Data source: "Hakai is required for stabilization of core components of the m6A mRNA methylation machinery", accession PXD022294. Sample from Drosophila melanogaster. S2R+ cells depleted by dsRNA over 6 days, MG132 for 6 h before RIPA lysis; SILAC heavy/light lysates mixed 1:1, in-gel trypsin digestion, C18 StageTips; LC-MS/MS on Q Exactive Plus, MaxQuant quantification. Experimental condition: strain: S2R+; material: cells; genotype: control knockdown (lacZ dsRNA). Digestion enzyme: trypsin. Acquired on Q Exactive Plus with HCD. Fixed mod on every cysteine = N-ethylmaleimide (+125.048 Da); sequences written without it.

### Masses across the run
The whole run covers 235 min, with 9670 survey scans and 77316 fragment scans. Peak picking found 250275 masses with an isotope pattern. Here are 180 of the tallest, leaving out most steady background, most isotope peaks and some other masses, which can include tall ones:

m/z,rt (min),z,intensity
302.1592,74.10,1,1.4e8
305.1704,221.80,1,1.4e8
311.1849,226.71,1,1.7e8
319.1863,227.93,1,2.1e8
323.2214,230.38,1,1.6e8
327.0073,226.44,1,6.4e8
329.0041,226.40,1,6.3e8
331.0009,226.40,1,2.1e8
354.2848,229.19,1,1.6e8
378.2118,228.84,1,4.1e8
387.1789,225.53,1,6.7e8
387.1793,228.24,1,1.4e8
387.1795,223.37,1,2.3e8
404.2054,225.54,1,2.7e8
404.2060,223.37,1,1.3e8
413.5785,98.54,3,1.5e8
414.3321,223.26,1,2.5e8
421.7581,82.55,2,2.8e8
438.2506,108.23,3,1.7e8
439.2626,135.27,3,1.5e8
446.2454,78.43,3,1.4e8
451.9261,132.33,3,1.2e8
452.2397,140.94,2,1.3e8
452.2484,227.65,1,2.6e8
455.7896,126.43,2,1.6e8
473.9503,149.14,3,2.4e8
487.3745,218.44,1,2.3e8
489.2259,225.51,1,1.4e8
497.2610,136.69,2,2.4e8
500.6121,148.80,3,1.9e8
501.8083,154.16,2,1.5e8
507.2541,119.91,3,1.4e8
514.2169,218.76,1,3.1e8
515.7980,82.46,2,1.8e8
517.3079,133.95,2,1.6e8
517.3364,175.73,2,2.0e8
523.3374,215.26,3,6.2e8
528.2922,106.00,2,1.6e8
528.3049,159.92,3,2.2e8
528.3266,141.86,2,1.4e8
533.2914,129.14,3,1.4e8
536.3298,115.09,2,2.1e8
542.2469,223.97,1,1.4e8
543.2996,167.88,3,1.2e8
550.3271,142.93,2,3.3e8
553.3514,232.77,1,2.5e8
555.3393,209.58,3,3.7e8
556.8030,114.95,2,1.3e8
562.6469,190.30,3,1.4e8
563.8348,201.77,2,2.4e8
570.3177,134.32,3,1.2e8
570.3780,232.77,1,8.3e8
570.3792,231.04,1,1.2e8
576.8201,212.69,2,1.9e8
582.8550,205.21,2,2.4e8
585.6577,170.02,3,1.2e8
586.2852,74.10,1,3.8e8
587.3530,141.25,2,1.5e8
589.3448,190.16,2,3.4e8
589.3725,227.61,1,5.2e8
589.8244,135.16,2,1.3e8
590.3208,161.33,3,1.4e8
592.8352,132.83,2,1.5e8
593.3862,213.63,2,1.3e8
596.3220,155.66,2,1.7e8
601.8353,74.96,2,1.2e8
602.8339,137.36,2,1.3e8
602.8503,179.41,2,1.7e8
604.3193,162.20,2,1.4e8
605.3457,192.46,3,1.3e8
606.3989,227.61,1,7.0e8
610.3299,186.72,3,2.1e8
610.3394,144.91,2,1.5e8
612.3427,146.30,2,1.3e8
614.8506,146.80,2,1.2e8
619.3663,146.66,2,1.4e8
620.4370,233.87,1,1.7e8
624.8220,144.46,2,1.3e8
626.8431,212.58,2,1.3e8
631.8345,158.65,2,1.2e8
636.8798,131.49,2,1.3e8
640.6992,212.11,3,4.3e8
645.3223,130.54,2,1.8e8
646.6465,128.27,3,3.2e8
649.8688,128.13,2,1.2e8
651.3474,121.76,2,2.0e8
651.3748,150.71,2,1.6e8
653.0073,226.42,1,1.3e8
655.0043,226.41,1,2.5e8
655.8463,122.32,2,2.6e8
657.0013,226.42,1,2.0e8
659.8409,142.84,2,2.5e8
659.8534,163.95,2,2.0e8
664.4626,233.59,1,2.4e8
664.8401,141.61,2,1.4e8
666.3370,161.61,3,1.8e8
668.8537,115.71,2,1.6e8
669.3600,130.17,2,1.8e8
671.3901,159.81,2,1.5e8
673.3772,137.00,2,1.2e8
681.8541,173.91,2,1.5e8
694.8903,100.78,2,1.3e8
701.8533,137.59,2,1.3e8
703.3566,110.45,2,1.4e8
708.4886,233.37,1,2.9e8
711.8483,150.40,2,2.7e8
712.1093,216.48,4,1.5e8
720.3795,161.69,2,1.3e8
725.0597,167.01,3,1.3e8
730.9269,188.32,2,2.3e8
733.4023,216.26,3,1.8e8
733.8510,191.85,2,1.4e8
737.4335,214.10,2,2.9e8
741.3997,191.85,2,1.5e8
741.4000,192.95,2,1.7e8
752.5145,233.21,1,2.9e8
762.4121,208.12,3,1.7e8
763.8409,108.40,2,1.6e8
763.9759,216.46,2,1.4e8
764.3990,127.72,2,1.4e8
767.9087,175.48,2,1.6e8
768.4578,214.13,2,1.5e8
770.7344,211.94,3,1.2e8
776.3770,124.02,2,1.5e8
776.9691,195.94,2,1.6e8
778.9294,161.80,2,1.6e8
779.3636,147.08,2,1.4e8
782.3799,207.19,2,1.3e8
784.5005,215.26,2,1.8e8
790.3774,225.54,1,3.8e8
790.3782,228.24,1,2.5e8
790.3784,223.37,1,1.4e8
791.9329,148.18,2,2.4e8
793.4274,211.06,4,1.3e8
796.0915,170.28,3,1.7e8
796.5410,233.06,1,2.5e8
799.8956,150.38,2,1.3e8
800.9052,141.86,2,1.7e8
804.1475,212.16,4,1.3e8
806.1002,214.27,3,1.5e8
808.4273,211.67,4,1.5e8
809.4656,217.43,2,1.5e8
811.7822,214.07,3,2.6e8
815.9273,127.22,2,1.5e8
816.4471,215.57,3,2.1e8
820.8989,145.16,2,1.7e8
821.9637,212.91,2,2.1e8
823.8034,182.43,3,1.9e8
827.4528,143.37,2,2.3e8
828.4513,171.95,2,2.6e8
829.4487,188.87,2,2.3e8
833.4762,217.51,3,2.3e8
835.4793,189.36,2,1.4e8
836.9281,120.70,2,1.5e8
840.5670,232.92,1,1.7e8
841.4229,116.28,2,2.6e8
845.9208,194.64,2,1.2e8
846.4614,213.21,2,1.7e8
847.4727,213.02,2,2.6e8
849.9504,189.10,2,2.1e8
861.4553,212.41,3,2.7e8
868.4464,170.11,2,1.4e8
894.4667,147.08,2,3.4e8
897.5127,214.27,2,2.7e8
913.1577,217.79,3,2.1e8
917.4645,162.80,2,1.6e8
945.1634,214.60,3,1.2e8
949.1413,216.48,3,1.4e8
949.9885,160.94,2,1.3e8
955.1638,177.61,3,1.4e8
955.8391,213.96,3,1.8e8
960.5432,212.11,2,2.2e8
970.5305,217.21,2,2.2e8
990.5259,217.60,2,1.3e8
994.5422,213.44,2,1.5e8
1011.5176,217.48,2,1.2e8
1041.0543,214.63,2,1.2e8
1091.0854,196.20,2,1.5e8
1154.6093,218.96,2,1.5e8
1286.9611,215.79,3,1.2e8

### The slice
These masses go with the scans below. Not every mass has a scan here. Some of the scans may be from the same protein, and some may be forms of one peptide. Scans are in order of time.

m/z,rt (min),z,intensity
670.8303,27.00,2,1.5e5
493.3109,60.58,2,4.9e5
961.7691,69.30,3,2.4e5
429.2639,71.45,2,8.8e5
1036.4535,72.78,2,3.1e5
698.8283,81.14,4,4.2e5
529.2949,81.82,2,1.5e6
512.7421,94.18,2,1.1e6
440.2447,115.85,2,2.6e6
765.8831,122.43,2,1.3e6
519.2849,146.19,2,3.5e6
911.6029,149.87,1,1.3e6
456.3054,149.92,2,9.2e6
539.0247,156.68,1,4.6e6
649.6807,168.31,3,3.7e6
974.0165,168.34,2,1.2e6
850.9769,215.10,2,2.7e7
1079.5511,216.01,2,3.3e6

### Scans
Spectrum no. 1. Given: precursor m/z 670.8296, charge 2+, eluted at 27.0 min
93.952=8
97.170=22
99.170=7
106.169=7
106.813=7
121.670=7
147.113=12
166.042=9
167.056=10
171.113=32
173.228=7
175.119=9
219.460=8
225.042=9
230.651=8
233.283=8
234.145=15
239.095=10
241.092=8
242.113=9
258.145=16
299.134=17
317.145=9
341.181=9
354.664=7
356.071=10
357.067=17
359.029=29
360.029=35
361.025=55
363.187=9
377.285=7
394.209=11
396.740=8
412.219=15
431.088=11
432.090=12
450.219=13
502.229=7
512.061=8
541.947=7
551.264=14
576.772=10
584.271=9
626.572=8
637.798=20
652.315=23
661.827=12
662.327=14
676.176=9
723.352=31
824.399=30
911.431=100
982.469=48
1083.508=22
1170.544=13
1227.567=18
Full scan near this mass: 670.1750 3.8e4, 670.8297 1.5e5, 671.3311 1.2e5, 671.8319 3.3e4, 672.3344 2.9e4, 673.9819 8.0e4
Plausible peptides:
1. LGSTASTATTSESK, 99%
Fragment assignments:
93.952=8 "unknown"
97.170=22 "unknown"
99.170=7 "unknown"
106.169=7 "unknown"
106.813=7 "unknown"
121.670=7 "unknown"
147.113=12 "y_1"
166.042=9 "unknown"
167.056=10 "unknown"
171.113=32 "b_2"
173.228=7 "unknown"
175.119=9 "unknown"
219.460=8 "unknown"
225.042=9 "unknown"
230.651=8 "unknown"
233.283=8 "unknown"
234.145=15 "y_2"
239.095=10 "unknown"
241.092=8 "unknown"
242.113=9 "unknown"
258.145=16 "b_3"
299.134=17 "unknown"
317.145=9 "int GSTA"
341.181=9 "b_4-H2O"
354.664=7 "unknown"
356.071=10 "unknown"
357.067=17 "unknown"
359.029=29 "unknown"
360.029=35 "unknown"
361.025=55 "unknown"
363.187=9 "y_3"
377.285=7 "unknown"
394.209=11 "unknown"
396.740=8 "unknown"
412.219=15 "b_5-H2O"
431.088=11 "unknown"
432.090=12 "unknown"
450.219=13 "y_4"
502.229=7 "unknown"
512.061=8 "unknown"
541.947=7 "unknown"
551.264=14 "y_5"
576.772=10 "y_12-H2O(2+)"
584.271=9 "unknown"
626.572=8 "unknown"
637.798=20 "unknown"
652.315=23 "y_6"
661.827=12 "precursor-H2O(2+)"
662.327=14 "precursor-H2O(2+) 13C"
676.176=9 "unknown"
723.352=31 "y_7"
824.399=30 "y_8"
911.431=100 "y_9"
982.469=48 "y_10"
1083.508=22 "y_11"
1170.544=13 "y_12"
1227.567=18 "y_13"

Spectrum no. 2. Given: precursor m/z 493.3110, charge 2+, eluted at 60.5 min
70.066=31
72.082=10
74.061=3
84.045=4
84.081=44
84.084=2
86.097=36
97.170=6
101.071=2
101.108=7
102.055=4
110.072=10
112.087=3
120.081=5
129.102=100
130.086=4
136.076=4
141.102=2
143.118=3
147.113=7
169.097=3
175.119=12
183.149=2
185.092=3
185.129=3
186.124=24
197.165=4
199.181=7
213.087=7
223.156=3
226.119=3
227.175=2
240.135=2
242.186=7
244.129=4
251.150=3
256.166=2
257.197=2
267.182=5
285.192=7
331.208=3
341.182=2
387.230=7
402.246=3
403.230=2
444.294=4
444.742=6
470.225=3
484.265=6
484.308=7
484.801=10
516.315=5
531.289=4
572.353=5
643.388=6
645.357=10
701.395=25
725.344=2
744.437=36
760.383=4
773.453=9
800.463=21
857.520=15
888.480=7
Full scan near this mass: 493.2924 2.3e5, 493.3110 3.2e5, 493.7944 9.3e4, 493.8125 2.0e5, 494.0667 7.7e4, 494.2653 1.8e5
Plausible peptides:
1. KLTAQLVGR, 99%
Fragment assignments:
70.066=31 "unknown"
72.082=10 "imm V"
74.061=3 "imm T"
84.045=4 "imm Q-NH3"
84.081=44 "imm K-NH3"
84.084=2 "unknown"
86.097=36 "imm L/I"
97.170=6 "unknown"
101.071=2 "imm Q"
101.108=7 "a_1"
102.055=4 "unknown"
110.072=10 "unknown"
112.087=3 "imm R-NH3"
120.081=5 "unknown"
129.102=100 "unknown"
130.086=4 "unknown"
136.076=4 "unknown"
141.102=2 "unknown"
143.118=3 "unknown"
147.113=7 "unknown"
169.097=3 "unknown"
175.119=12 "y_1"
183.149=2 "unknown"
185.092=3 "unknown"
185.129=3 "unknown"
186.124=24 "unknown"
197.165=4 "unknown"
199.181=7 "unknown"
213.087=7 "unknown"
223.156=3 "unknown"
226.119=3 "unknown"
227.175=2 "unknown"
240.135=2 "unknown"
242.186=7 "b_2"
244.129=4 "unknown"
251.150=3 "unknown"
256.166=2 "unknown"
257.197=2 "unknown"
267.182=5 "unknown"
285.192=7 "unknown"
331.208=3 "y_3"
341.182=2 "unknown"
387.230=7 "unknown"
402.246=3 "unknown"
403.230=2 "unknown"
444.294=4 "y_4"
444.742=6 "unknown"
470.225=3 "unknown"
484.265=6 "unknown"
484.308=7 "precursor-H2O(2+)"
484.801=10 "precursor-NH3(2+)"
516.315=5 "unknown"
531.289=4 "unknown"
572.353=5 "y_5"
643.388=6 "y_6"
645.357=10 "unknown"
701.395=25 "unknown"
725.344=2 "unknown"
744.437=36 "y_7"
760.383=4 "unknown"
773.453=9 "unknown"
800.463=21 "unknown"
857.520=15 "y_8"
888.480=7 "unknown"

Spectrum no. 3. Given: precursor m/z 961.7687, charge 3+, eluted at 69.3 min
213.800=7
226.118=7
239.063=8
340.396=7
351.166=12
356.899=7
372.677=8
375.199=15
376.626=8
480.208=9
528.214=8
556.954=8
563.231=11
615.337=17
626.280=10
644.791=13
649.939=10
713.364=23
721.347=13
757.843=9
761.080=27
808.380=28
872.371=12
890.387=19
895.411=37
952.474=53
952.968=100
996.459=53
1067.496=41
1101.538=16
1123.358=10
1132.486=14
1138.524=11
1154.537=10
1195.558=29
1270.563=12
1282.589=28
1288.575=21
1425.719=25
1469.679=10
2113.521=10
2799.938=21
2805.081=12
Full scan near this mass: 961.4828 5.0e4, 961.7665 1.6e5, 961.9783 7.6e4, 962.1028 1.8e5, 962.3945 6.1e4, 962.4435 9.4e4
Plausible peptides:
1. TTDSSAGGGGVGGGAGVGAGGASGAATSSSTSAAER, 90%
Fragment assignments:
213.800=7 "unknown"
226.118=7 "unknown"
239.063=8 "unknown"
340.396=7 "unknown"
351.166=12 "unknown"
356.899=7 "unknown"
372.677=8 "unknown"
375.199=15 "y_3"
376.626=8 "unknown"
480.208=9 "unknown"
528.214=8 "unknown"
556.954=8 "unknown"
563.231=11 "b_6"
615.337=17 "unknown"
626.280=10 "unknown"
644.791=13 "unknown"
649.939=10 "unknown"
713.364=23 "unknown"
721.347=13 "y_7"
757.843=9 "unknown"
761.080=27 "unknown"
808.380=28 "y_8"
872.371=12 "b_11-H2O"
890.387=19 "b_11"
895.411=37 "y_9"
952.474=53 "unknown"
952.968=100 "unknown"
996.459=53 "y_10"
1067.496=41 "y_11"
1101.538=16 "unknown"
1123.358=10 "unknown"
1132.486=14 "b_15"
1138.524=11 "y_12"
1154.537=10 "unknown"
1195.558=29 "y_13"
1270.563=12 "b_17-H2O"
1282.589=28 "y_14"
1288.575=21 "b_17"
1425.719=25 "unknown"
1469.679=10 "unknown"
2113.521=10 "unknown"
2799.938=21 "unknown"
2805.081=12 "unknown"

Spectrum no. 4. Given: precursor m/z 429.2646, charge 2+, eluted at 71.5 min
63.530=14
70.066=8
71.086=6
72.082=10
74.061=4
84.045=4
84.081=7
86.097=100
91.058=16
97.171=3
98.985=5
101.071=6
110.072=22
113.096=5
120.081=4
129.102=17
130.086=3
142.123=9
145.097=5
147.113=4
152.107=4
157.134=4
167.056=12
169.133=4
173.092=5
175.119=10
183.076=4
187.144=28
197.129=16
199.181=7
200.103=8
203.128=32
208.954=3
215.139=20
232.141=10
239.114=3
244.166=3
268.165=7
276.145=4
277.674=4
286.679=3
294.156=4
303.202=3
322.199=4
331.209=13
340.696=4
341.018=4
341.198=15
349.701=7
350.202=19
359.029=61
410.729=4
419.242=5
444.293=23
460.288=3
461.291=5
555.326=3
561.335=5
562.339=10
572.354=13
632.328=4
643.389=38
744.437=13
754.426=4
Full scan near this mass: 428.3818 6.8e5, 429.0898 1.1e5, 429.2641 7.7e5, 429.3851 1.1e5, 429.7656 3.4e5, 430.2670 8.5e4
Compared with scan 2, this peptide measures about 128.09 Da lighter. Recurring here: that scan's y_1, y_3, y_4, y_5, y_6 and y_7.
Plausible peptides:
1. LTAQLVGR, 99%
Fragment assignments:
63.530=14 "unknown"
70.066=8 "unknown"
71.086=6 "unknown"
72.082=10 "imm V"
74.061=4 "imm T"
84.045=4 "imm Q-NH3"
84.081=7 "unknown"
86.097=100 "imm L/I"
91.058=16 "unknown"
97.171=3 "unknown"
98.985=5 "unknown"
101.071=6 "imm Q"
110.072=22 "unknown"
113.096=5 "unknown"
120.081=4 "unknown"
129.102=17 "unknown"
130.086=3 "unknown"
142.123=9 "unknown"
145.097=5 "int TA-CO"
147.113=4 "unknown"
152.107=4 "unknown"
157.134=4 "unknown"
167.056=12 "unknown"
169.133=4 "unknown"
173.092=5 "int TA"
175.119=10 "y_1"
183.076=4 "unknown"
187.144=28 "a_2"
197.129=16 "b_2-H2O"
199.181=7 "unknown"
200.103=8 "int AQ"
203.128=32 "unknown"
208.954=3 "unknown"
215.139=20 "b_2"
232.141=10 "y_2"
239.114=3 "unknown"
244.166=3 "unknown"
268.165=7 "b_3-H2O"
276.145=4 "unknown"
277.674=4 "unknown"
286.679=3 "y_5(2+)"
294.156=4 "unknown"
303.202=3 "unknown"
322.199=4 "y_6(2+)"
331.209=13 "y_3"
340.696=4 "unknown"
341.018=4 "unknown"
341.198=15 "unknown"
349.701=7 "unknown"
350.202=19 "unknown"
359.029=61 "unknown"
410.729=4 "unknown"
419.242=5 "unknown"
444.293=23 "y_4"
460.288=3 "unknown"
461.291=5 "unknown"
555.326=3 "y_5-NH3"
561.335=5 "unknown"
562.339=10 "unknown"
572.354=13 "y_5"
632.328=4 "unknown"
643.389=38 "y_6"
744.437=13 "y_7"
754.426=4 "unknown"

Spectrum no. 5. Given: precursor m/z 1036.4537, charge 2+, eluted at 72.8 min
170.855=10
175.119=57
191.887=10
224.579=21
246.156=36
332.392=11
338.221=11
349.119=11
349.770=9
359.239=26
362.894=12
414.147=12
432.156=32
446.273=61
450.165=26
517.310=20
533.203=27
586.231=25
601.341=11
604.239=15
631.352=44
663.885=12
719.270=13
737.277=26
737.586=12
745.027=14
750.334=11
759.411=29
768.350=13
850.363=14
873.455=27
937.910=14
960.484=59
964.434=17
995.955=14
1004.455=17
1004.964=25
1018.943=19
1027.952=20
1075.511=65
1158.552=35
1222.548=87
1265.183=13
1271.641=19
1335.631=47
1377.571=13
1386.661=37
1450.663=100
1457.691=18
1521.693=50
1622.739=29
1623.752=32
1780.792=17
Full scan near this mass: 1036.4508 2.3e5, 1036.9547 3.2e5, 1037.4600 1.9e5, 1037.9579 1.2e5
Plausible peptides:
1. GSM[Oxidation]GTTADIM[Oxidation]DSNQNASLAR, 99%
Fragment assignments:
170.855=10 "unknown"
175.119=57 "y_1"
191.887=10 "unknown"
224.579=21 "unknown"
246.156=36 "y_2"
332.392=11 "unknown"
338.221=11 "unknown"
349.119=11 "b_4"
349.770=9 "unknown"
359.239=26 "y_3"
362.894=12 "unknown"
414.147=12 "unknown"
432.156=32 "b_5-H2O"
446.273=61 "y_4"
450.165=26 "b_5"
517.310=20 "y_5"
533.203=27 "b_6-H2O"
586.231=25 "unknown"
601.341=11 "unknown"
604.239=15 "b_7-H2O"
631.352=44 "y_6"
663.885=12 "unknown"
719.270=13 "b_8-H2O"
737.277=26 "b_8"
737.586=12 "unknown"
745.027=14 "unknown"
750.334=11 "unknown"
759.411=29 "y_7"
768.350=13 "unknown"
850.363=14 "b_9"
873.455=27 "y_8"
937.910=14 "unknown"
960.484=59 "y_9"
964.434=17 "y_18(2+)"
995.955=14 "unknown"
1004.455=17 "precursor-CH4SO(2+)"
1004.964=25 "precursor-CH4SO(2+) 13C"
1018.943=19 "unknown"
1027.952=20 "precursor-NH3(2+)"
1075.511=65 "y_10"
1158.552=35 "y_11-CH4SO"
1222.548=87 "y_11"
1265.183=13 "unknown"
1271.641=19 "y_12-CH4SO"
1335.631=47 "y_12"
1377.571=13 "unknown"
1386.661=37 "y_13-CH4SO"
1450.663=100 "y_13"
1457.691=18 "y_14-CH4SO"
1521.693=50 "y_14"
1622.739=29 "y_15"
1623.752=32 "y_15 13C"
1780.792=17 "unknown"

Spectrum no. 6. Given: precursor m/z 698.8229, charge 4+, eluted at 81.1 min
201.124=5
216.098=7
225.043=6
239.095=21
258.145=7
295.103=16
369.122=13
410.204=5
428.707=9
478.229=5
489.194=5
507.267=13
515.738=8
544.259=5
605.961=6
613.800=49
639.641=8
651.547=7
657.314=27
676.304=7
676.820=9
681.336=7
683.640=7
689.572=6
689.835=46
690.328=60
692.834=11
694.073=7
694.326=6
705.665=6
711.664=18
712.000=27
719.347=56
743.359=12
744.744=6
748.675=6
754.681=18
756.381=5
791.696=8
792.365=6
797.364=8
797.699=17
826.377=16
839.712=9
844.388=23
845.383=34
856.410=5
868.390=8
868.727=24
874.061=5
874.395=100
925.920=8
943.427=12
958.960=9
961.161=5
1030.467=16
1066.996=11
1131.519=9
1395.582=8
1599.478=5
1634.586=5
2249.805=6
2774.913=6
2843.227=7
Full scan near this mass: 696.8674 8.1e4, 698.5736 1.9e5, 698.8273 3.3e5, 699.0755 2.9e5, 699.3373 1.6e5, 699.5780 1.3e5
Plausible peptides:
1. GLSGSQESETKSDTASPVSSHPDFNAR isolated at M+1, 90%
2. GLSGSQ[Deamidated]ESETKSDTASPVSSHPDFNAR, 10%
The 1 Da shift has two readings: isotope or deamidation.
Fragment assignments for the first candidate:
201.124=5 "int LS"
216.098=7 "int SQ"
225.043=6 "unknown"
239.095=21 "unknown"
258.145=7 "b_3"
295.103=16 "unknown"
369.122=13 "unknown"
410.204=5 "unknown"
428.707=9 "y_7(2+)"
478.229=5 "unknown"
489.194=5 "unknown"
507.267=13 "y_4"
515.738=8 "y_9(2+)"
544.259=5 "unknown"
605.961=6 "y_17(3+)"
613.800=49 "y_11(2+)"
639.641=8 "y_18(3+)"
651.547=7 "unknown"
657.314=27 "y_12(2+)"
676.304=7 "unknown"
676.820=9 "unknown"
681.336=7 "unknown"
683.640=7 "unknown"
689.572=6 "unknown"
689.835=46 "unknown"
690.328=60 "unknown"
692.834=11 "y_13(2+)"
694.073=7 "precursor-H2O(4+)"
694.326=6 "precursor-H2O(4+) 13C"
705.665=6 "unknown"
711.664=18 "y_20(3+)"
712.000=27 "y_20(3+) 13C"
719.347=56 "y_6"
743.359=12 "y_14(2+)"
744.744=6 "unknown"
748.675=6 "unknown"
754.681=18 "y_21(3+)"
756.381=5 "unknown"
791.696=8 "unknown"
792.365=6 "y_15-NH3(2+)"
797.364=8 "y_22(3+)"
797.699=17 "y_22(3+) 13C"
826.377=16 "y_23(3+)"
839.712=9 "unknown"
844.388=23 "y_16(2+)"
845.383=34 "y_24(3+)"
856.410=5 "y_7"
868.390=8 "unknown"
868.727=24 "unknown"
874.061=5 "unknown"
874.395=100 "y_25(3+)"
925.920=8 "unknown"
943.427=12 "unknown"
958.960=9 "y_18(2+)"
961.161=5 "unknown"
1030.467=16 "y_9"
1066.996=11 "y_20(2+)"
1131.519=9 "y_21(2+)"
1395.582=8 "unknown"
1599.478=5 "unknown"
1634.586=5 "unknown"
2249.805=6 "unknown"
2774.913=6 "unknown"
2843.227=7 "unknown"

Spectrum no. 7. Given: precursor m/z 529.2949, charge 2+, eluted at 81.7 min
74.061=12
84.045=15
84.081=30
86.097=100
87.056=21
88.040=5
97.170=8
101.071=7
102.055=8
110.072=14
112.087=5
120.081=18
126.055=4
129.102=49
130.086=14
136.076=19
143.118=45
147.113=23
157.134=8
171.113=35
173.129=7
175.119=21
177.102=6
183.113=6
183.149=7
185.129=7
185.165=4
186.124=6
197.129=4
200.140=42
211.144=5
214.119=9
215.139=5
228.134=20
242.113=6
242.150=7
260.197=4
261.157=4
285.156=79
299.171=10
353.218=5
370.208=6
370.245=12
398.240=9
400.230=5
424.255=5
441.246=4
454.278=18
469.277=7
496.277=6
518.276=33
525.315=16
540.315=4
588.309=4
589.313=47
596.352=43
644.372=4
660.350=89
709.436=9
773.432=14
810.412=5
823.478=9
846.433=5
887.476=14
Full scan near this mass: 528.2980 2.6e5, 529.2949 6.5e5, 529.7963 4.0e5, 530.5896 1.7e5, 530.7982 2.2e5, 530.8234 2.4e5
Plausible peptides:
1. AVNIAAPVM[Oxidation]R, 99%
Fragment assignments:
74.061=12 "unknown"
84.045=15 "unknown"
84.081=30 "unknown"
86.097=100 "imm L/I"
87.056=21 "imm N"
88.040=5 "unknown"
97.170=8 "unknown"
101.071=7 "unknown"
102.055=8 "unknown"
110.072=14 "unknown"
112.087=5 "imm R-NH3"
120.081=18 "unknown"
126.055=4 "unknown"
129.102=49 "unknown"
130.086=14 "unknown"
136.076=19 "unknown"
143.118=45 "a_2"
147.113=23 "unknown"
157.134=8 "int IA-CO"
171.113=35 "b_2"
173.129=7 "unknown"
175.119=21 "y_1"
177.102=6 "unknown"
183.113=6 "unknown"
183.149=7 "unknown"
185.129=7 "int IA"
185.165=4 "unknown"
186.124=6 "int VN-CO"
197.129=4 "int PV"
200.140=42 "int NI-CO"
211.144=5 "unknown"
214.119=9 "int VN"
215.139=5 "unknown"
228.134=20 "int NI"
242.113=6 "unknown"
242.150=7 "unknown"
260.197=4 "unknown"
261.157=4 "unknown"
285.156=79 "b_3"
299.171=10 "int NIA"
353.218=5 "int IAAP"
370.208=6 "int NIAA"
370.245=12 "a_4"
398.240=9 "b_4"
400.230=5 "unknown"
424.255=5 "unknown"
441.246=4 "unknown"
454.278=18 "y_4-CH4SO"
469.277=7 "b_5"
496.277=6 "unknown"
518.276=33 "y_4"
525.315=16 "y_5-CH4SO"
540.315=4 "b_6"
588.309=4 "unknown"
589.313=47 "y_5"
596.352=43 "y_6-CH4SO"
644.372=4 "unknown"
660.350=89 "y_6"
709.436=9 "y_7-CH4SO"
773.432=14 "y_7"
810.412=5 "unknown"
823.478=9 "y_8-CH4SO"
846.433=5 "unknown"
887.476=14 "y_8"

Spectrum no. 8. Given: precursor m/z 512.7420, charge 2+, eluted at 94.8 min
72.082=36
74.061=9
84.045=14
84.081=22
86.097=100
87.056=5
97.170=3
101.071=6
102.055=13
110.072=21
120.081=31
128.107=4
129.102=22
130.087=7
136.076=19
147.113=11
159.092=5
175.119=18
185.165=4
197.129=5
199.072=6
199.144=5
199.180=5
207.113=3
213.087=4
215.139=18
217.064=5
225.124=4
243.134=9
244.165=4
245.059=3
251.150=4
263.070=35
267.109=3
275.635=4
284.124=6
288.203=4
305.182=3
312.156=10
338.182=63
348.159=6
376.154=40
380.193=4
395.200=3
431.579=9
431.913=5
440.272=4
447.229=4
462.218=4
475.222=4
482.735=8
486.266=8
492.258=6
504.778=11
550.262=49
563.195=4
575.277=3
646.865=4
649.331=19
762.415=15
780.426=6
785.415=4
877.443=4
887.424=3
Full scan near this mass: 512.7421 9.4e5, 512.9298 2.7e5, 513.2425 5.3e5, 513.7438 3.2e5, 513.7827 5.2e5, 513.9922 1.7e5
Plausible peptides:
1. M[Oxidation]DLVPDYR, 99%
Fragment assignments:
72.082=36 "imm V"
74.061=9 "unknown"
84.045=14 "unknown"
84.081=22 "unknown"
86.097=100 "imm L/I"
87.056=5 "unknown"
97.170=3 "unknown"
101.071=6 "unknown"
102.055=13 "unknown"
110.072=21 "unknown"
120.081=31 "unknown"
128.107=4 "unknown"
129.102=22 "unknown"
130.087=7 "unknown"
136.076=19 "imm Y"
147.113=11 "unknown"
159.092=5 "unknown"
175.119=18 "y_1"
185.165=4 "unknown"
197.129=5 "int VP"
199.072=6 "b_2-CH4SO"
199.144=5 "unknown"
199.180=5 "unknown"
207.113=3 "unknown"
213.087=4 "int PD"
215.139=18 "unknown"
217.064=5 "unknown"
225.124=4 "unknown"
243.134=9 "unknown"
244.165=4 "unknown"
245.059=3 "b_2-H2O"
251.150=4 "unknown"
263.070=35 "b_2"
267.109=3 "unknown"
275.635=4 "y_4(2+)"
284.124=6 "unknown"
288.203=4 "unknown"
305.182=3 "unknown"
312.156=10 "b_3-CH4SO"
338.182=63 "y_2"
348.159=6 "a_3"
376.154=40 "b_3"
380.193=4 "unknown"
395.200=3 "unknown"
431.579=9 "unknown"
431.913=5 "unknown"
440.272=4 "unknown"
447.229=4 "a_4"
462.218=4 "unknown"
475.222=4 "b_4"
482.735=8 "unknown"
486.266=8 "unknown"
492.258=6 "unknown"
504.778=11 "unknown"
550.262=49 "y_4"
563.195=4 "unknown"
575.277=3 "unknown"
646.865=4 "unknown"
649.331=19 "y_5"
762.415=15 "y_6"
780.426=6 "unknown"
785.415=4 "unknown"
877.443=4 "y_7"
887.424=3 "unknown"

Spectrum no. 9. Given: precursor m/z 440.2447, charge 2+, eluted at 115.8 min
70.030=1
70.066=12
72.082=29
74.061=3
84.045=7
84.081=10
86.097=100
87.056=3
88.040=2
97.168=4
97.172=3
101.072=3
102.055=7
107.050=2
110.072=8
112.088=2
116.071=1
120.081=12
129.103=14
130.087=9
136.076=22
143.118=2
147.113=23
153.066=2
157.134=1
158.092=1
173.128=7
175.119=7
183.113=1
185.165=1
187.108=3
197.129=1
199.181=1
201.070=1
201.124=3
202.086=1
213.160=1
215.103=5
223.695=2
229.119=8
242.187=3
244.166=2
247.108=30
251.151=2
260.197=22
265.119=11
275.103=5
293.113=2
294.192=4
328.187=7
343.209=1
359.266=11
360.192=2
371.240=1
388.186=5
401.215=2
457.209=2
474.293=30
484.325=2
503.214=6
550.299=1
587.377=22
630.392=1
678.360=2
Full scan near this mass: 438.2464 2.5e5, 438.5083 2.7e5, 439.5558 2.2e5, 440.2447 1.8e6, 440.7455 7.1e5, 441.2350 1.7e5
Plausible peptides:
1. EYLDVLK, 99%
Fragment assignments:
70.030=1 "unknown"
70.066=12 "unknown"
72.082=29 "imm V"
74.061=3 "unknown"
84.045=7 "imm E-H2O"
84.081=10 "imm K-NH3"
86.097=100 "imm L/I"
87.056=3 "unknown"
88.040=2 "imm D"
97.168=4 "unknown"
97.172=3 "unknown"
101.072=3 "unknown"
102.055=7 "a_1"
107.050=2 "unknown"
110.072=8 "unknown"
112.088=2 "unknown"
116.071=1 "unknown"
120.081=12 "unknown"
129.103=14 "y_1-H2O"
130.087=9 "y_1-NH3"
136.076=22 "imm Y"
143.118=2 "unknown"
147.113=23 "y_1"
153.066=2 "unknown"
157.134=1 "unknown"
158.092=1 "unknown"
173.128=7 "unknown"
175.119=7 "unknown"
183.113=1 "unknown"
185.165=1 "int VL-CO"
187.108=3 "int DV-CO"
197.129=1 "unknown"
199.181=1 "unknown"
201.070=1 "unknown"
201.124=3 "int LD-CO"
202.086=1 "unknown"
213.160=1 "int VL"
215.103=5 "int DV"
223.695=2 "unknown"
229.119=8 "int LD"
242.187=3 "y_2-H2O"
244.166=2 "unknown"
247.108=30 "unknown"
251.151=2 "unknown"
260.197=22 "y_2"
265.119=11 "a_2"
275.103=5 "b_2-H2O"
293.113=2 "b_2"
294.192=4 "y_5(2+)"
328.187=7 "int LDV"
343.209=1 "unknown"
359.266=11 "y_3"
360.192=2 "unknown"
371.240=1 "unknown"
388.186=5 "b_3-H2O"
401.215=2 "unknown"
457.209=2 "unknown"
474.293=30 "y_4"
484.325=2 "unknown"
503.214=6 "b_4-H2O"
550.299=1 "unknown"
587.377=22 "y_5"
630.392=1 "unknown"
678.360=2 "unknown"

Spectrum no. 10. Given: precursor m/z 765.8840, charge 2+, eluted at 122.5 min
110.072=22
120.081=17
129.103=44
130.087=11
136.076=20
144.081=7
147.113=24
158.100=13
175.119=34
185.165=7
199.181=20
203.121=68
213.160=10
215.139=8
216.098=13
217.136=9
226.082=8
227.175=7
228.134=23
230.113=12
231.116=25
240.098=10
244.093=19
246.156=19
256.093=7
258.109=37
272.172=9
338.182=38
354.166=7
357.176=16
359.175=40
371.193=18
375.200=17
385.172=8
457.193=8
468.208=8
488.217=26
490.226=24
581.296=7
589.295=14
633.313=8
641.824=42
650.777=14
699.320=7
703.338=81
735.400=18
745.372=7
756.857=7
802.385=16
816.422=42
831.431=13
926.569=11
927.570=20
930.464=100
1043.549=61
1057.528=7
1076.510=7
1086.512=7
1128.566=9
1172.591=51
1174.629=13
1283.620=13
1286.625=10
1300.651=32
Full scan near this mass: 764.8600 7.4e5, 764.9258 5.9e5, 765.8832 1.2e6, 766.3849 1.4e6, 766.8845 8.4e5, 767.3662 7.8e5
Plausible peptides:
1. MVQELNINVDEAR, 99%
Fragment assignments:
110.072=22 "unknown"
120.081=17 "unknown"
129.103=44 "unknown"
130.087=11 "unknown"
136.076=20 "unknown"
144.081=7 "unknown"
147.113=24 "unknown"
158.100=13 "unknown"
175.119=34 "y_1"
185.165=7 "unknown"
199.181=20 "unknown"
203.121=68 "a_2"
213.160=10 "unknown"
215.139=8 "unknown"
216.098=13 "unknown"
217.136=9 "unknown"
226.082=8 "unknown"
227.175=7 "unknown"
228.134=23 "int VQ"
230.113=12 "int QE-CO"
231.116=25 "b_2"
240.098=10 "int QE-H2O"
244.093=19 "unknown"
246.156=19 "y_2"
256.093=7 "unknown"
258.109=37 "int QE"
272.172=9 "unknown"
338.182=38 "unknown"
354.166=7 "unknown"
357.176=16 "int VQE"
359.175=40 "b_3"
371.193=18 "int QEL"
375.200=17 "y_3"
385.172=8 "unknown"
457.193=8 "unknown"
468.208=8 "unknown"
488.217=26 "b_4"
490.226=24 "y_4"
581.296=7 "unknown"
589.295=14 "y_5"
633.313=8 "unknown"
641.824=42 "y_11-H2O(2+)"
650.777=14 "unknown"
699.320=7 "unknown"
703.338=81 "y_6"
735.400=18 "unknown"
745.372=7 "unknown"
756.857=7 "unknown"
802.385=16 "unknown"
816.422=42 "y_7"
831.431=13 "unknown"
926.569=11 "unknown"
927.570=20 "unknown"
930.464=100 "y_8"
1043.549=61 "y_9"
1057.528=7 "unknown"
1076.510=7 "unknown"
1086.512=7 "unknown"
1128.566=9 "unknown"
1172.591=51 "y_10"
1174.629=13 "unknown"
1283.620=13 "y_11-NH3"
1286.625=10 "unknown"
1300.651=32 "y_11"

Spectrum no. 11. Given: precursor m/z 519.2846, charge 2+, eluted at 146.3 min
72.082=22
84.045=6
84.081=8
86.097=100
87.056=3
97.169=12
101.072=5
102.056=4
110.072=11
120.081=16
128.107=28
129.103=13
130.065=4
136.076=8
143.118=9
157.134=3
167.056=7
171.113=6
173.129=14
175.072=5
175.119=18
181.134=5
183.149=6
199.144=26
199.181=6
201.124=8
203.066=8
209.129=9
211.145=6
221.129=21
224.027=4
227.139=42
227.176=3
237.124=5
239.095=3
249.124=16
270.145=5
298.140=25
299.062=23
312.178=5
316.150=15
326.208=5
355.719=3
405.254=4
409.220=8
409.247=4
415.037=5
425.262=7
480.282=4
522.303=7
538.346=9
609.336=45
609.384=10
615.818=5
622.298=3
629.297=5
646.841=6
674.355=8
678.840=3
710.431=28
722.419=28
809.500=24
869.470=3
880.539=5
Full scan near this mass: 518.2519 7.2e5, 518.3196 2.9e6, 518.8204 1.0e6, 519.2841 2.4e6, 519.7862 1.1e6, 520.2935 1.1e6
Plausible peptides:
1. DSLLSLYAR, 99%
Fragment assignments:
72.082=22 "unknown"
84.045=6 "unknown"
84.081=8 "unknown"
86.097=100 "imm L/I"
87.056=3 "unknown"
97.169=12 "unknown"
101.072=5 "unknown"
102.056=4 "unknown"
110.072=11 "unknown"
120.081=16 "unknown"
128.107=28 "unknown"
129.103=13 "unknown"
130.065=4 "unknown"
136.076=8 "imm Y"
143.118=9 "unknown"
157.134=3 "unknown"
167.056=7 "unknown"
171.113=6 "unknown"
173.129=14 "unknown"
175.072=5 "a_2"
175.119=18 "y_1"
181.134=5 "unknown"
183.149=6 "unknown"
199.144=26 "unknown"
199.181=6 "unknown"
201.124=8 "unknown"
203.066=8 "b_2"
209.129=9 "unknown"
211.145=6 "unknown"
221.129=21 "unknown"
224.027=4 "unknown"
227.139=42 "unknown"
227.176=3 "unknown"
237.124=5 "unknown"
239.095=3 "unknown"
249.124=16 "unknown"
270.145=5 "unknown"
298.140=25 "b_3-H2O"
299.062=23 "unknown"
312.178=5 "unknown"
316.150=15 "b_3"
326.208=5 "unknown"
355.719=3 "unknown"
405.254=4 "unknown"
409.220=8 "y_3"
409.247=4 "y_7-H2O(2+)"
415.037=5 "unknown"
425.262=7 "unknown"
480.282=4 "unknown"
522.303=7 "y_4"
538.346=9 "unknown"
609.336=45 "y_5"
609.384=10 "unknown"
615.818=5 "unknown"
622.298=3 "unknown"
629.297=5 "unknown"
646.841=6 "unknown"
674.355=8 "unknown"
678.840=3 "unknown"
710.431=28 "unknown"
722.419=28 "y_6"
809.500=24 "unknown"
869.470=3 "unknown"
880.539=5 "unknown"

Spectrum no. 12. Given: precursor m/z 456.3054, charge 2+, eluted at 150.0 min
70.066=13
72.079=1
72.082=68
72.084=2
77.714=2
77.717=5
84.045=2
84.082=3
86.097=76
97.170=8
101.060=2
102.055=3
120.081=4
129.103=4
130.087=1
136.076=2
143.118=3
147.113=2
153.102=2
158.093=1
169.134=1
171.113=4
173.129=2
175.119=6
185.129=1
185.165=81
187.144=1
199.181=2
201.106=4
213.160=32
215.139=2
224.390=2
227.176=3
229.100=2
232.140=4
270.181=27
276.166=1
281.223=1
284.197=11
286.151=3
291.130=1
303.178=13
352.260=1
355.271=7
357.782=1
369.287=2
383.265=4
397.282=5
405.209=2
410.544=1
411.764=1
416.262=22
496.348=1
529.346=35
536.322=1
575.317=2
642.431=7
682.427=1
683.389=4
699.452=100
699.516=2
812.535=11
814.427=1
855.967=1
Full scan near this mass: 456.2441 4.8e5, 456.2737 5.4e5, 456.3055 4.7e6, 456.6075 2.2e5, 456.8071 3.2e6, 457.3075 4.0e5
Plausible peptides:
1. VLGLLLAGR, 99%
Fragment assignments:
70.066=13 "unknown"
72.079=1 "unknown"
72.082=68 "imm V"
72.084=2 "unknown"
77.714=2 "unknown"
77.717=5 "unknown"
84.045=2 "unknown"
84.082=3 "unknown"
86.097=76 "imm L/I"
97.170=8 "unknown"
101.060=2 "unknown"
102.055=3 "unknown"
120.081=4 "unknown"
129.103=4 "unknown"
130.087=1 "unknown"
136.076=2 "unknown"
143.118=3 "int LG-CO"
147.113=2 "unknown"
153.102=2 "unknown"
158.093=1 "y_1-NH3"
169.134=1 "unknown"
171.113=4 "int LG"
173.129=2 "unknown"
175.119=6 "y_1"
185.129=1 "int LA"
185.165=81 "a_2"
187.144=1 "unknown"
199.181=2 "int LL-CO"
201.106=4 "unknown"
213.160=32 "b_2"
215.139=2 "unknown"
224.390=2 "unknown"
227.176=3 "int LL"
229.100=2 "unknown"
232.140=4 "y_2"
270.181=27 "b_3"
276.166=1 "unknown"
281.223=1 "unknown"
284.197=11 "int LGL"
286.151=3 "y_3-NH3"
291.130=1 "unknown"
303.178=13 "y_3"
352.260=1 "unknown"
355.271=7 "a_4"
357.782=1 "unknown"
369.287=2 "unknown"
383.265=4 "b_4"
397.282=5 "int LGLL"
405.209=2 "unknown"
410.544=1 "unknown"
411.764=1 "unknown"
416.262=22 "y_4"
496.348=1 "b_5"
529.346=35 "y_5"
536.322=1 "unknown"
575.317=2 "unknown"
642.431=7 "y_6"
682.427=1 "y_7-NH3"
683.389=4 "unknown"
699.452=100 "y_7"
699.516=2 "unknown"
812.535=11 "y_8"
814.427=1 "unknown"
855.967=1 "unknown"

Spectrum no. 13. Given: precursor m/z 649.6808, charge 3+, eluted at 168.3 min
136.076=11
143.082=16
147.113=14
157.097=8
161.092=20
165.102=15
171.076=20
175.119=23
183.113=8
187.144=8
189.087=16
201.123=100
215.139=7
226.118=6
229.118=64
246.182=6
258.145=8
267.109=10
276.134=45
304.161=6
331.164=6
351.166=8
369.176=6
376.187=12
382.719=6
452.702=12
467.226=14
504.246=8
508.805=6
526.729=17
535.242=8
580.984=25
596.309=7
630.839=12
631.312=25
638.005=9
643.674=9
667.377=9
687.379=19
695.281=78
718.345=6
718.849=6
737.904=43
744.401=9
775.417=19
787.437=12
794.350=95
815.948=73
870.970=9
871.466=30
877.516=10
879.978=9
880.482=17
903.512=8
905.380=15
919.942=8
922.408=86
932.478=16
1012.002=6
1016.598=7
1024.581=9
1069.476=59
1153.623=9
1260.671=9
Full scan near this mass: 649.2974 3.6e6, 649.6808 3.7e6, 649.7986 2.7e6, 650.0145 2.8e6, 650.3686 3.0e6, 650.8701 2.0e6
Plausible peptides:
1. STQGVTLDEIKSAEELVK, 99%
Fragment assignments:
136.076=11 "unknown"
143.082=16 "unknown"
147.113=14 "y_1"
157.097=8 "unknown"
161.092=20 "a_2"
165.102=15 "unknown"
171.076=20 "b_2-H2O"
175.119=23 "unknown"
183.113=8 "unknown"
187.144=8 "unknown"
189.087=16 "b_2"
201.123=100 "unknown"
215.139=7 "unknown"
226.118=6 "unknown"
229.118=64 "unknown"
246.182=6 "y_2"
258.145=8 "int GVT"
267.109=10 "unknown"
276.134=45 "unknown"
304.161=6 "unknown"
331.164=6 "unknown"
351.166=8 "unknown"
369.176=6 "unknown"
376.187=12 "unknown"
382.719=6 "unknown"
452.702=12 "unknown"
467.226=14 "unknown"
504.246=8 "unknown"
508.805=6 "y_9(2+)"
526.729=17 "unknown"
535.242=8 "unknown"
580.984=25 "unknown"
596.309=7 "unknown"
630.839=12 "y_11(2+)"
631.312=25 "unknown"
638.005=9 "unknown"
643.674=9 "precursor-H2O(3+)"
667.377=9 "unknown"
687.379=19 "unknown"
695.281=78 "unknown"
718.345=6 "unknown"
718.849=6 "unknown"
737.904=43 "y_13(2+)"
744.401=9 "unknown"
775.417=19 "y_7"
787.437=12 "y_14(2+)"
794.350=95 "unknown"
815.948=73 "y_15(2+)"
870.970=9 "y_16-H2O(2+)"
871.466=30 "y_16-NH3(2+)"
877.516=10 "unknown"
879.978=9 "y_16(2+)"
880.482=17 "y_16(2+) 13C"
903.512=8 "y_8"
905.380=15 "unknown"
919.942=8 "unknown"
922.408=86 "unknown"
932.478=16 "unknown"
1012.002=6 "unknown"
1016.598=7 "y_9"
1024.581=9 "unknown"
1069.476=59 "unknown"
1153.623=9 "unknown"
1260.671=9 "y_11"
Probably co-isolated: DLFQVCYER [z=2] - y_1 175.119, b_2 229.118, y_2 304.161, b_3 376.187, y_3 467.226, b_4 504.246, y_4 695.281, y_5 794.350, y_6 922.408, y_7 1069.476

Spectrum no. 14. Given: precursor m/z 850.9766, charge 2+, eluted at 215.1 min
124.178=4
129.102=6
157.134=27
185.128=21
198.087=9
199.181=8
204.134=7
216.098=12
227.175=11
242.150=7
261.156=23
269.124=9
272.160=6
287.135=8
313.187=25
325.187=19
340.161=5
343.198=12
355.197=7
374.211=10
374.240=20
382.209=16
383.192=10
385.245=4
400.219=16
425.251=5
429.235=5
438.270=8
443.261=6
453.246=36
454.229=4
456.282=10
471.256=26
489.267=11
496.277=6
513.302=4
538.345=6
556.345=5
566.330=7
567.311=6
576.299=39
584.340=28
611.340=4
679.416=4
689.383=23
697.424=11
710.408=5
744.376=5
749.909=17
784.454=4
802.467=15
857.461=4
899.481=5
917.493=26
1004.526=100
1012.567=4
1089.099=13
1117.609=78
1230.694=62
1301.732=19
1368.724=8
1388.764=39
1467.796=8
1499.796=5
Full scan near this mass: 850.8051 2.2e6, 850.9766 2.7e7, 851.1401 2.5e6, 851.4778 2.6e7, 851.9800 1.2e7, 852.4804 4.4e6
Plausible peptides:
1. AIQSALLSDIISDLGGK, 99%
Fragment assignments:
124.178=4 "unknown"
129.102=6 "y_1-H2O"
157.134=27 "a_2"
185.128=21 "b_2"
198.087=9 "int QS-H2O"
199.181=8 "unknown"
204.134=7 "y_2"
216.098=12 "int QS"
227.175=11 "unknown"
242.150=7 "int IQ"
261.156=23 "y_3"
269.124=9 "int QSA-H2O"
272.160=6 "int SAL"
287.135=8 "int QSA"
313.187=25 "b_3"
325.187=19 "unknown"
340.161=5 "unknown"
343.198=12 "unknown"
355.197=7 "unknown"
374.211=10 "unknown"
374.240=20 "y_4"
382.209=16 "b_4-H2O"
383.192=10 "b_4-NH3"
385.245=4 "int SALL"
400.219=16 "b_4"
425.251=5 "unknown"
429.235=5 "int LLSD"
438.270=8 "unknown"
443.261=6 "a_5"
453.246=36 "b_5-H2O"
454.229=4 "b_5-NH3"
456.282=10 "unknown"
471.256=26 "b_5"
489.267=11 "y_5"
496.277=6 "unknown"
513.302=4 "unknown"
538.345=6 "unknown"
556.345=5 "a_6"
566.330=7 "b_6-H2O"
567.311=6 "b_6-NH3"
576.299=39 "y_6"
584.340=28 "b_6"
611.340=4 "unknown"
679.416=4 "b_7-H2O"
689.383=23 "y_7"
697.424=11 "b_7"
710.408=5 "unknown"
744.376=5 "unknown"
749.909=17 "y_15-H2O(2+)"
784.454=4 "b_8"
802.467=15 "y_8"
857.461=4 "unknown"
899.481=5 "b_9"
917.493=26 "y_9"
1004.526=100 "y_10"
1012.567=4 "b_10"
1089.099=13 "unknown"
1117.609=78 "y_11"
1230.694=62 "y_12"
1301.732=19 "y_13"
1368.724=8 "unknown"
1388.764=39 "y_14"
1467.796=8 "unknown"
1499.796=5 "y_15-NH3"
Probably co-isolated: IIM[Oxidation]PGLTELVVTSAQQVTDHLIR [z=3] - b_2 227.175, b_3 374.211, y_4 538.345, y_12 1368.724, y_13 1467.796

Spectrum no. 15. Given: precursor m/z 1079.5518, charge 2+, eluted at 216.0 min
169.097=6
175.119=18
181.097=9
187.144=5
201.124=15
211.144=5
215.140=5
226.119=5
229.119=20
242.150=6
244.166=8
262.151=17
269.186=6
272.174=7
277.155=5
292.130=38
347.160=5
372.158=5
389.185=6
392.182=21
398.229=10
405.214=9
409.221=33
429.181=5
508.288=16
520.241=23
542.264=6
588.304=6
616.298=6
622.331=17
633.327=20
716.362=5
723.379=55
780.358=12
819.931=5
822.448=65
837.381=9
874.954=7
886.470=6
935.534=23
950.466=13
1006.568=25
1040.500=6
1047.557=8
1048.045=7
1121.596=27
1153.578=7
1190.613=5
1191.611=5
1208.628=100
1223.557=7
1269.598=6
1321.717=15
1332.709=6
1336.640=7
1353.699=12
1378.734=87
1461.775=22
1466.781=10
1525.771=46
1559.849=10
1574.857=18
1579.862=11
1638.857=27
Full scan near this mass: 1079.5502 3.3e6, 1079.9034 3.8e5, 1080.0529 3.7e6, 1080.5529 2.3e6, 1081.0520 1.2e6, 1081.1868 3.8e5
Plausible peptides:
1. DLYQLM[Oxidation]GLSDAIVTNVFSR, 90%
Fragment assignments:
169.097=6 "unknown"
175.119=18 "y_1"
181.097=9 "unknown"
187.144=5 "unknown"
201.124=15 "a_2"
211.144=5 "unknown"
215.140=5 "unknown"
226.119=5 "unknown"
229.119=20 "b_2"
242.150=6 "int QL"
244.166=8 "unknown"
262.151=17 "y_2"
269.186=6 "unknown"
272.174=7 "unknown"
277.155=5 "int LY"
292.130=38 "int YQ"
347.160=5 "unknown"
372.158=5 "unknown"
389.185=6 "int QLM[Oxidation]"
392.182=21 "b_3"
398.229=10 "unknown"
405.214=9 "int LYQ"
409.221=33 "y_3"
429.181=5 "unknown"
508.288=16 "y_4"
520.241=23 "b_4"
542.264=6 "unknown"
588.304=6 "unknown"
616.298=6 "b_5-NH3"
622.331=17 "y_5"
633.327=20 "b_5"
716.362=5 "b_6-CH4SO"
723.379=55 "y_6"
780.358=12 "b_6"
819.931=5 "y_15(2+)"
822.448=65 "y_7"
837.381=9 "b_7"
874.954=7 "y_16-H2O(2+)"
886.470=6 "b_8-CH4SO"
935.534=23 "y_8"
950.466=13 "b_8"
1006.568=25 "y_9"
1040.500=6 "unknown"
1047.557=8 "unknown"
1048.045=7 "unknown"
1121.596=27 "y_10"
1153.578=7 "unknown"
1190.613=5 "y_11-H2O"
1191.611=5 "y_11-NH3"
1208.628=100 "y_11"
1223.557=7 "b_11"
1269.598=6 "unknown"
1321.717=15 "y_12"
1332.709=6 "unknown"
1336.640=7 "b_12"
1353.699=12 "unknown"
1378.734=87 "y_13"
1461.775=22 "y_14-CH4SO"
1466.781=10 "unknown"
1525.771=46 "y_14"
1559.849=10 "unknown"
1574.857=18 "y_15-CH4SO"
1579.862=11 "unknown"
1638.857=27 "y_15"

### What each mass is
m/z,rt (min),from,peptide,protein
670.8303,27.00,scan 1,LGSTASTATTSESK,Mbs
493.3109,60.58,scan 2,KLTAQLVGR,Ranbp21
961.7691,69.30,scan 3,TTDSSAGGGGVGGGAGVGAGGASGAATSSSTSAAER,Mbs
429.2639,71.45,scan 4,LTAQLVGR,Ranbp21
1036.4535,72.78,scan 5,GSM[Oxidation]GTTADIM[Oxidation]DSNQNASLAR,Ranbp21
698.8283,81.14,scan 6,GLSGSQESETKSDTASPVSSHPDFNAR isolated at M+1,Mbs
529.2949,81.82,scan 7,AVNIAAPVM[Oxidation]R,Ranbp21
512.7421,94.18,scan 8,M[Oxidation]DLVPDYR,Ranbp21
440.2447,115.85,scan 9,EYLDVLK,Ranbp21
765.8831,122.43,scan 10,MVQELNINVDEAR,Mbs
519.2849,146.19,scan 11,DSLLSLYAR,Mbs
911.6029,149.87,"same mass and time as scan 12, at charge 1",VLGLLLAGR,Mbs
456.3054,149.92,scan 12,VLGLLLAGR,Mbs
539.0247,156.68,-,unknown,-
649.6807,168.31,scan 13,STQGVTLDEIKSAEELVK,Mbs
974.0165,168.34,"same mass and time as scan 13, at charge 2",STQGVTLDEIKSAEELVK,Mbs
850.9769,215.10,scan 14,AIQSALLSDIISDLGGK,Ranbp21
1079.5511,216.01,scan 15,DLYQLM[Oxidation]GLSDAIVTNVFSR,Ranbp21

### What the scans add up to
- Scans 1, 3, 6, 10, 11, 12 and 13: 7 peptides of Protein phosphatase 1 regulatory subunit 12B (Mbs, M9NEB2). These scans cover residues 167-179, 224-232, 634-651, 870-905, 907-942 and 1149-1162 of its 1273 residues.
- Scans 2, 4, 5, 7, 8, 9, 14 and 15: 8 peptides of LD26789p (Ranbp21, Q9VWE7). These scans cover residues 880-906, 984-990, 1031-1047, 1077-1086, 1183-1191 and 1216-1235 of its 1241 residues.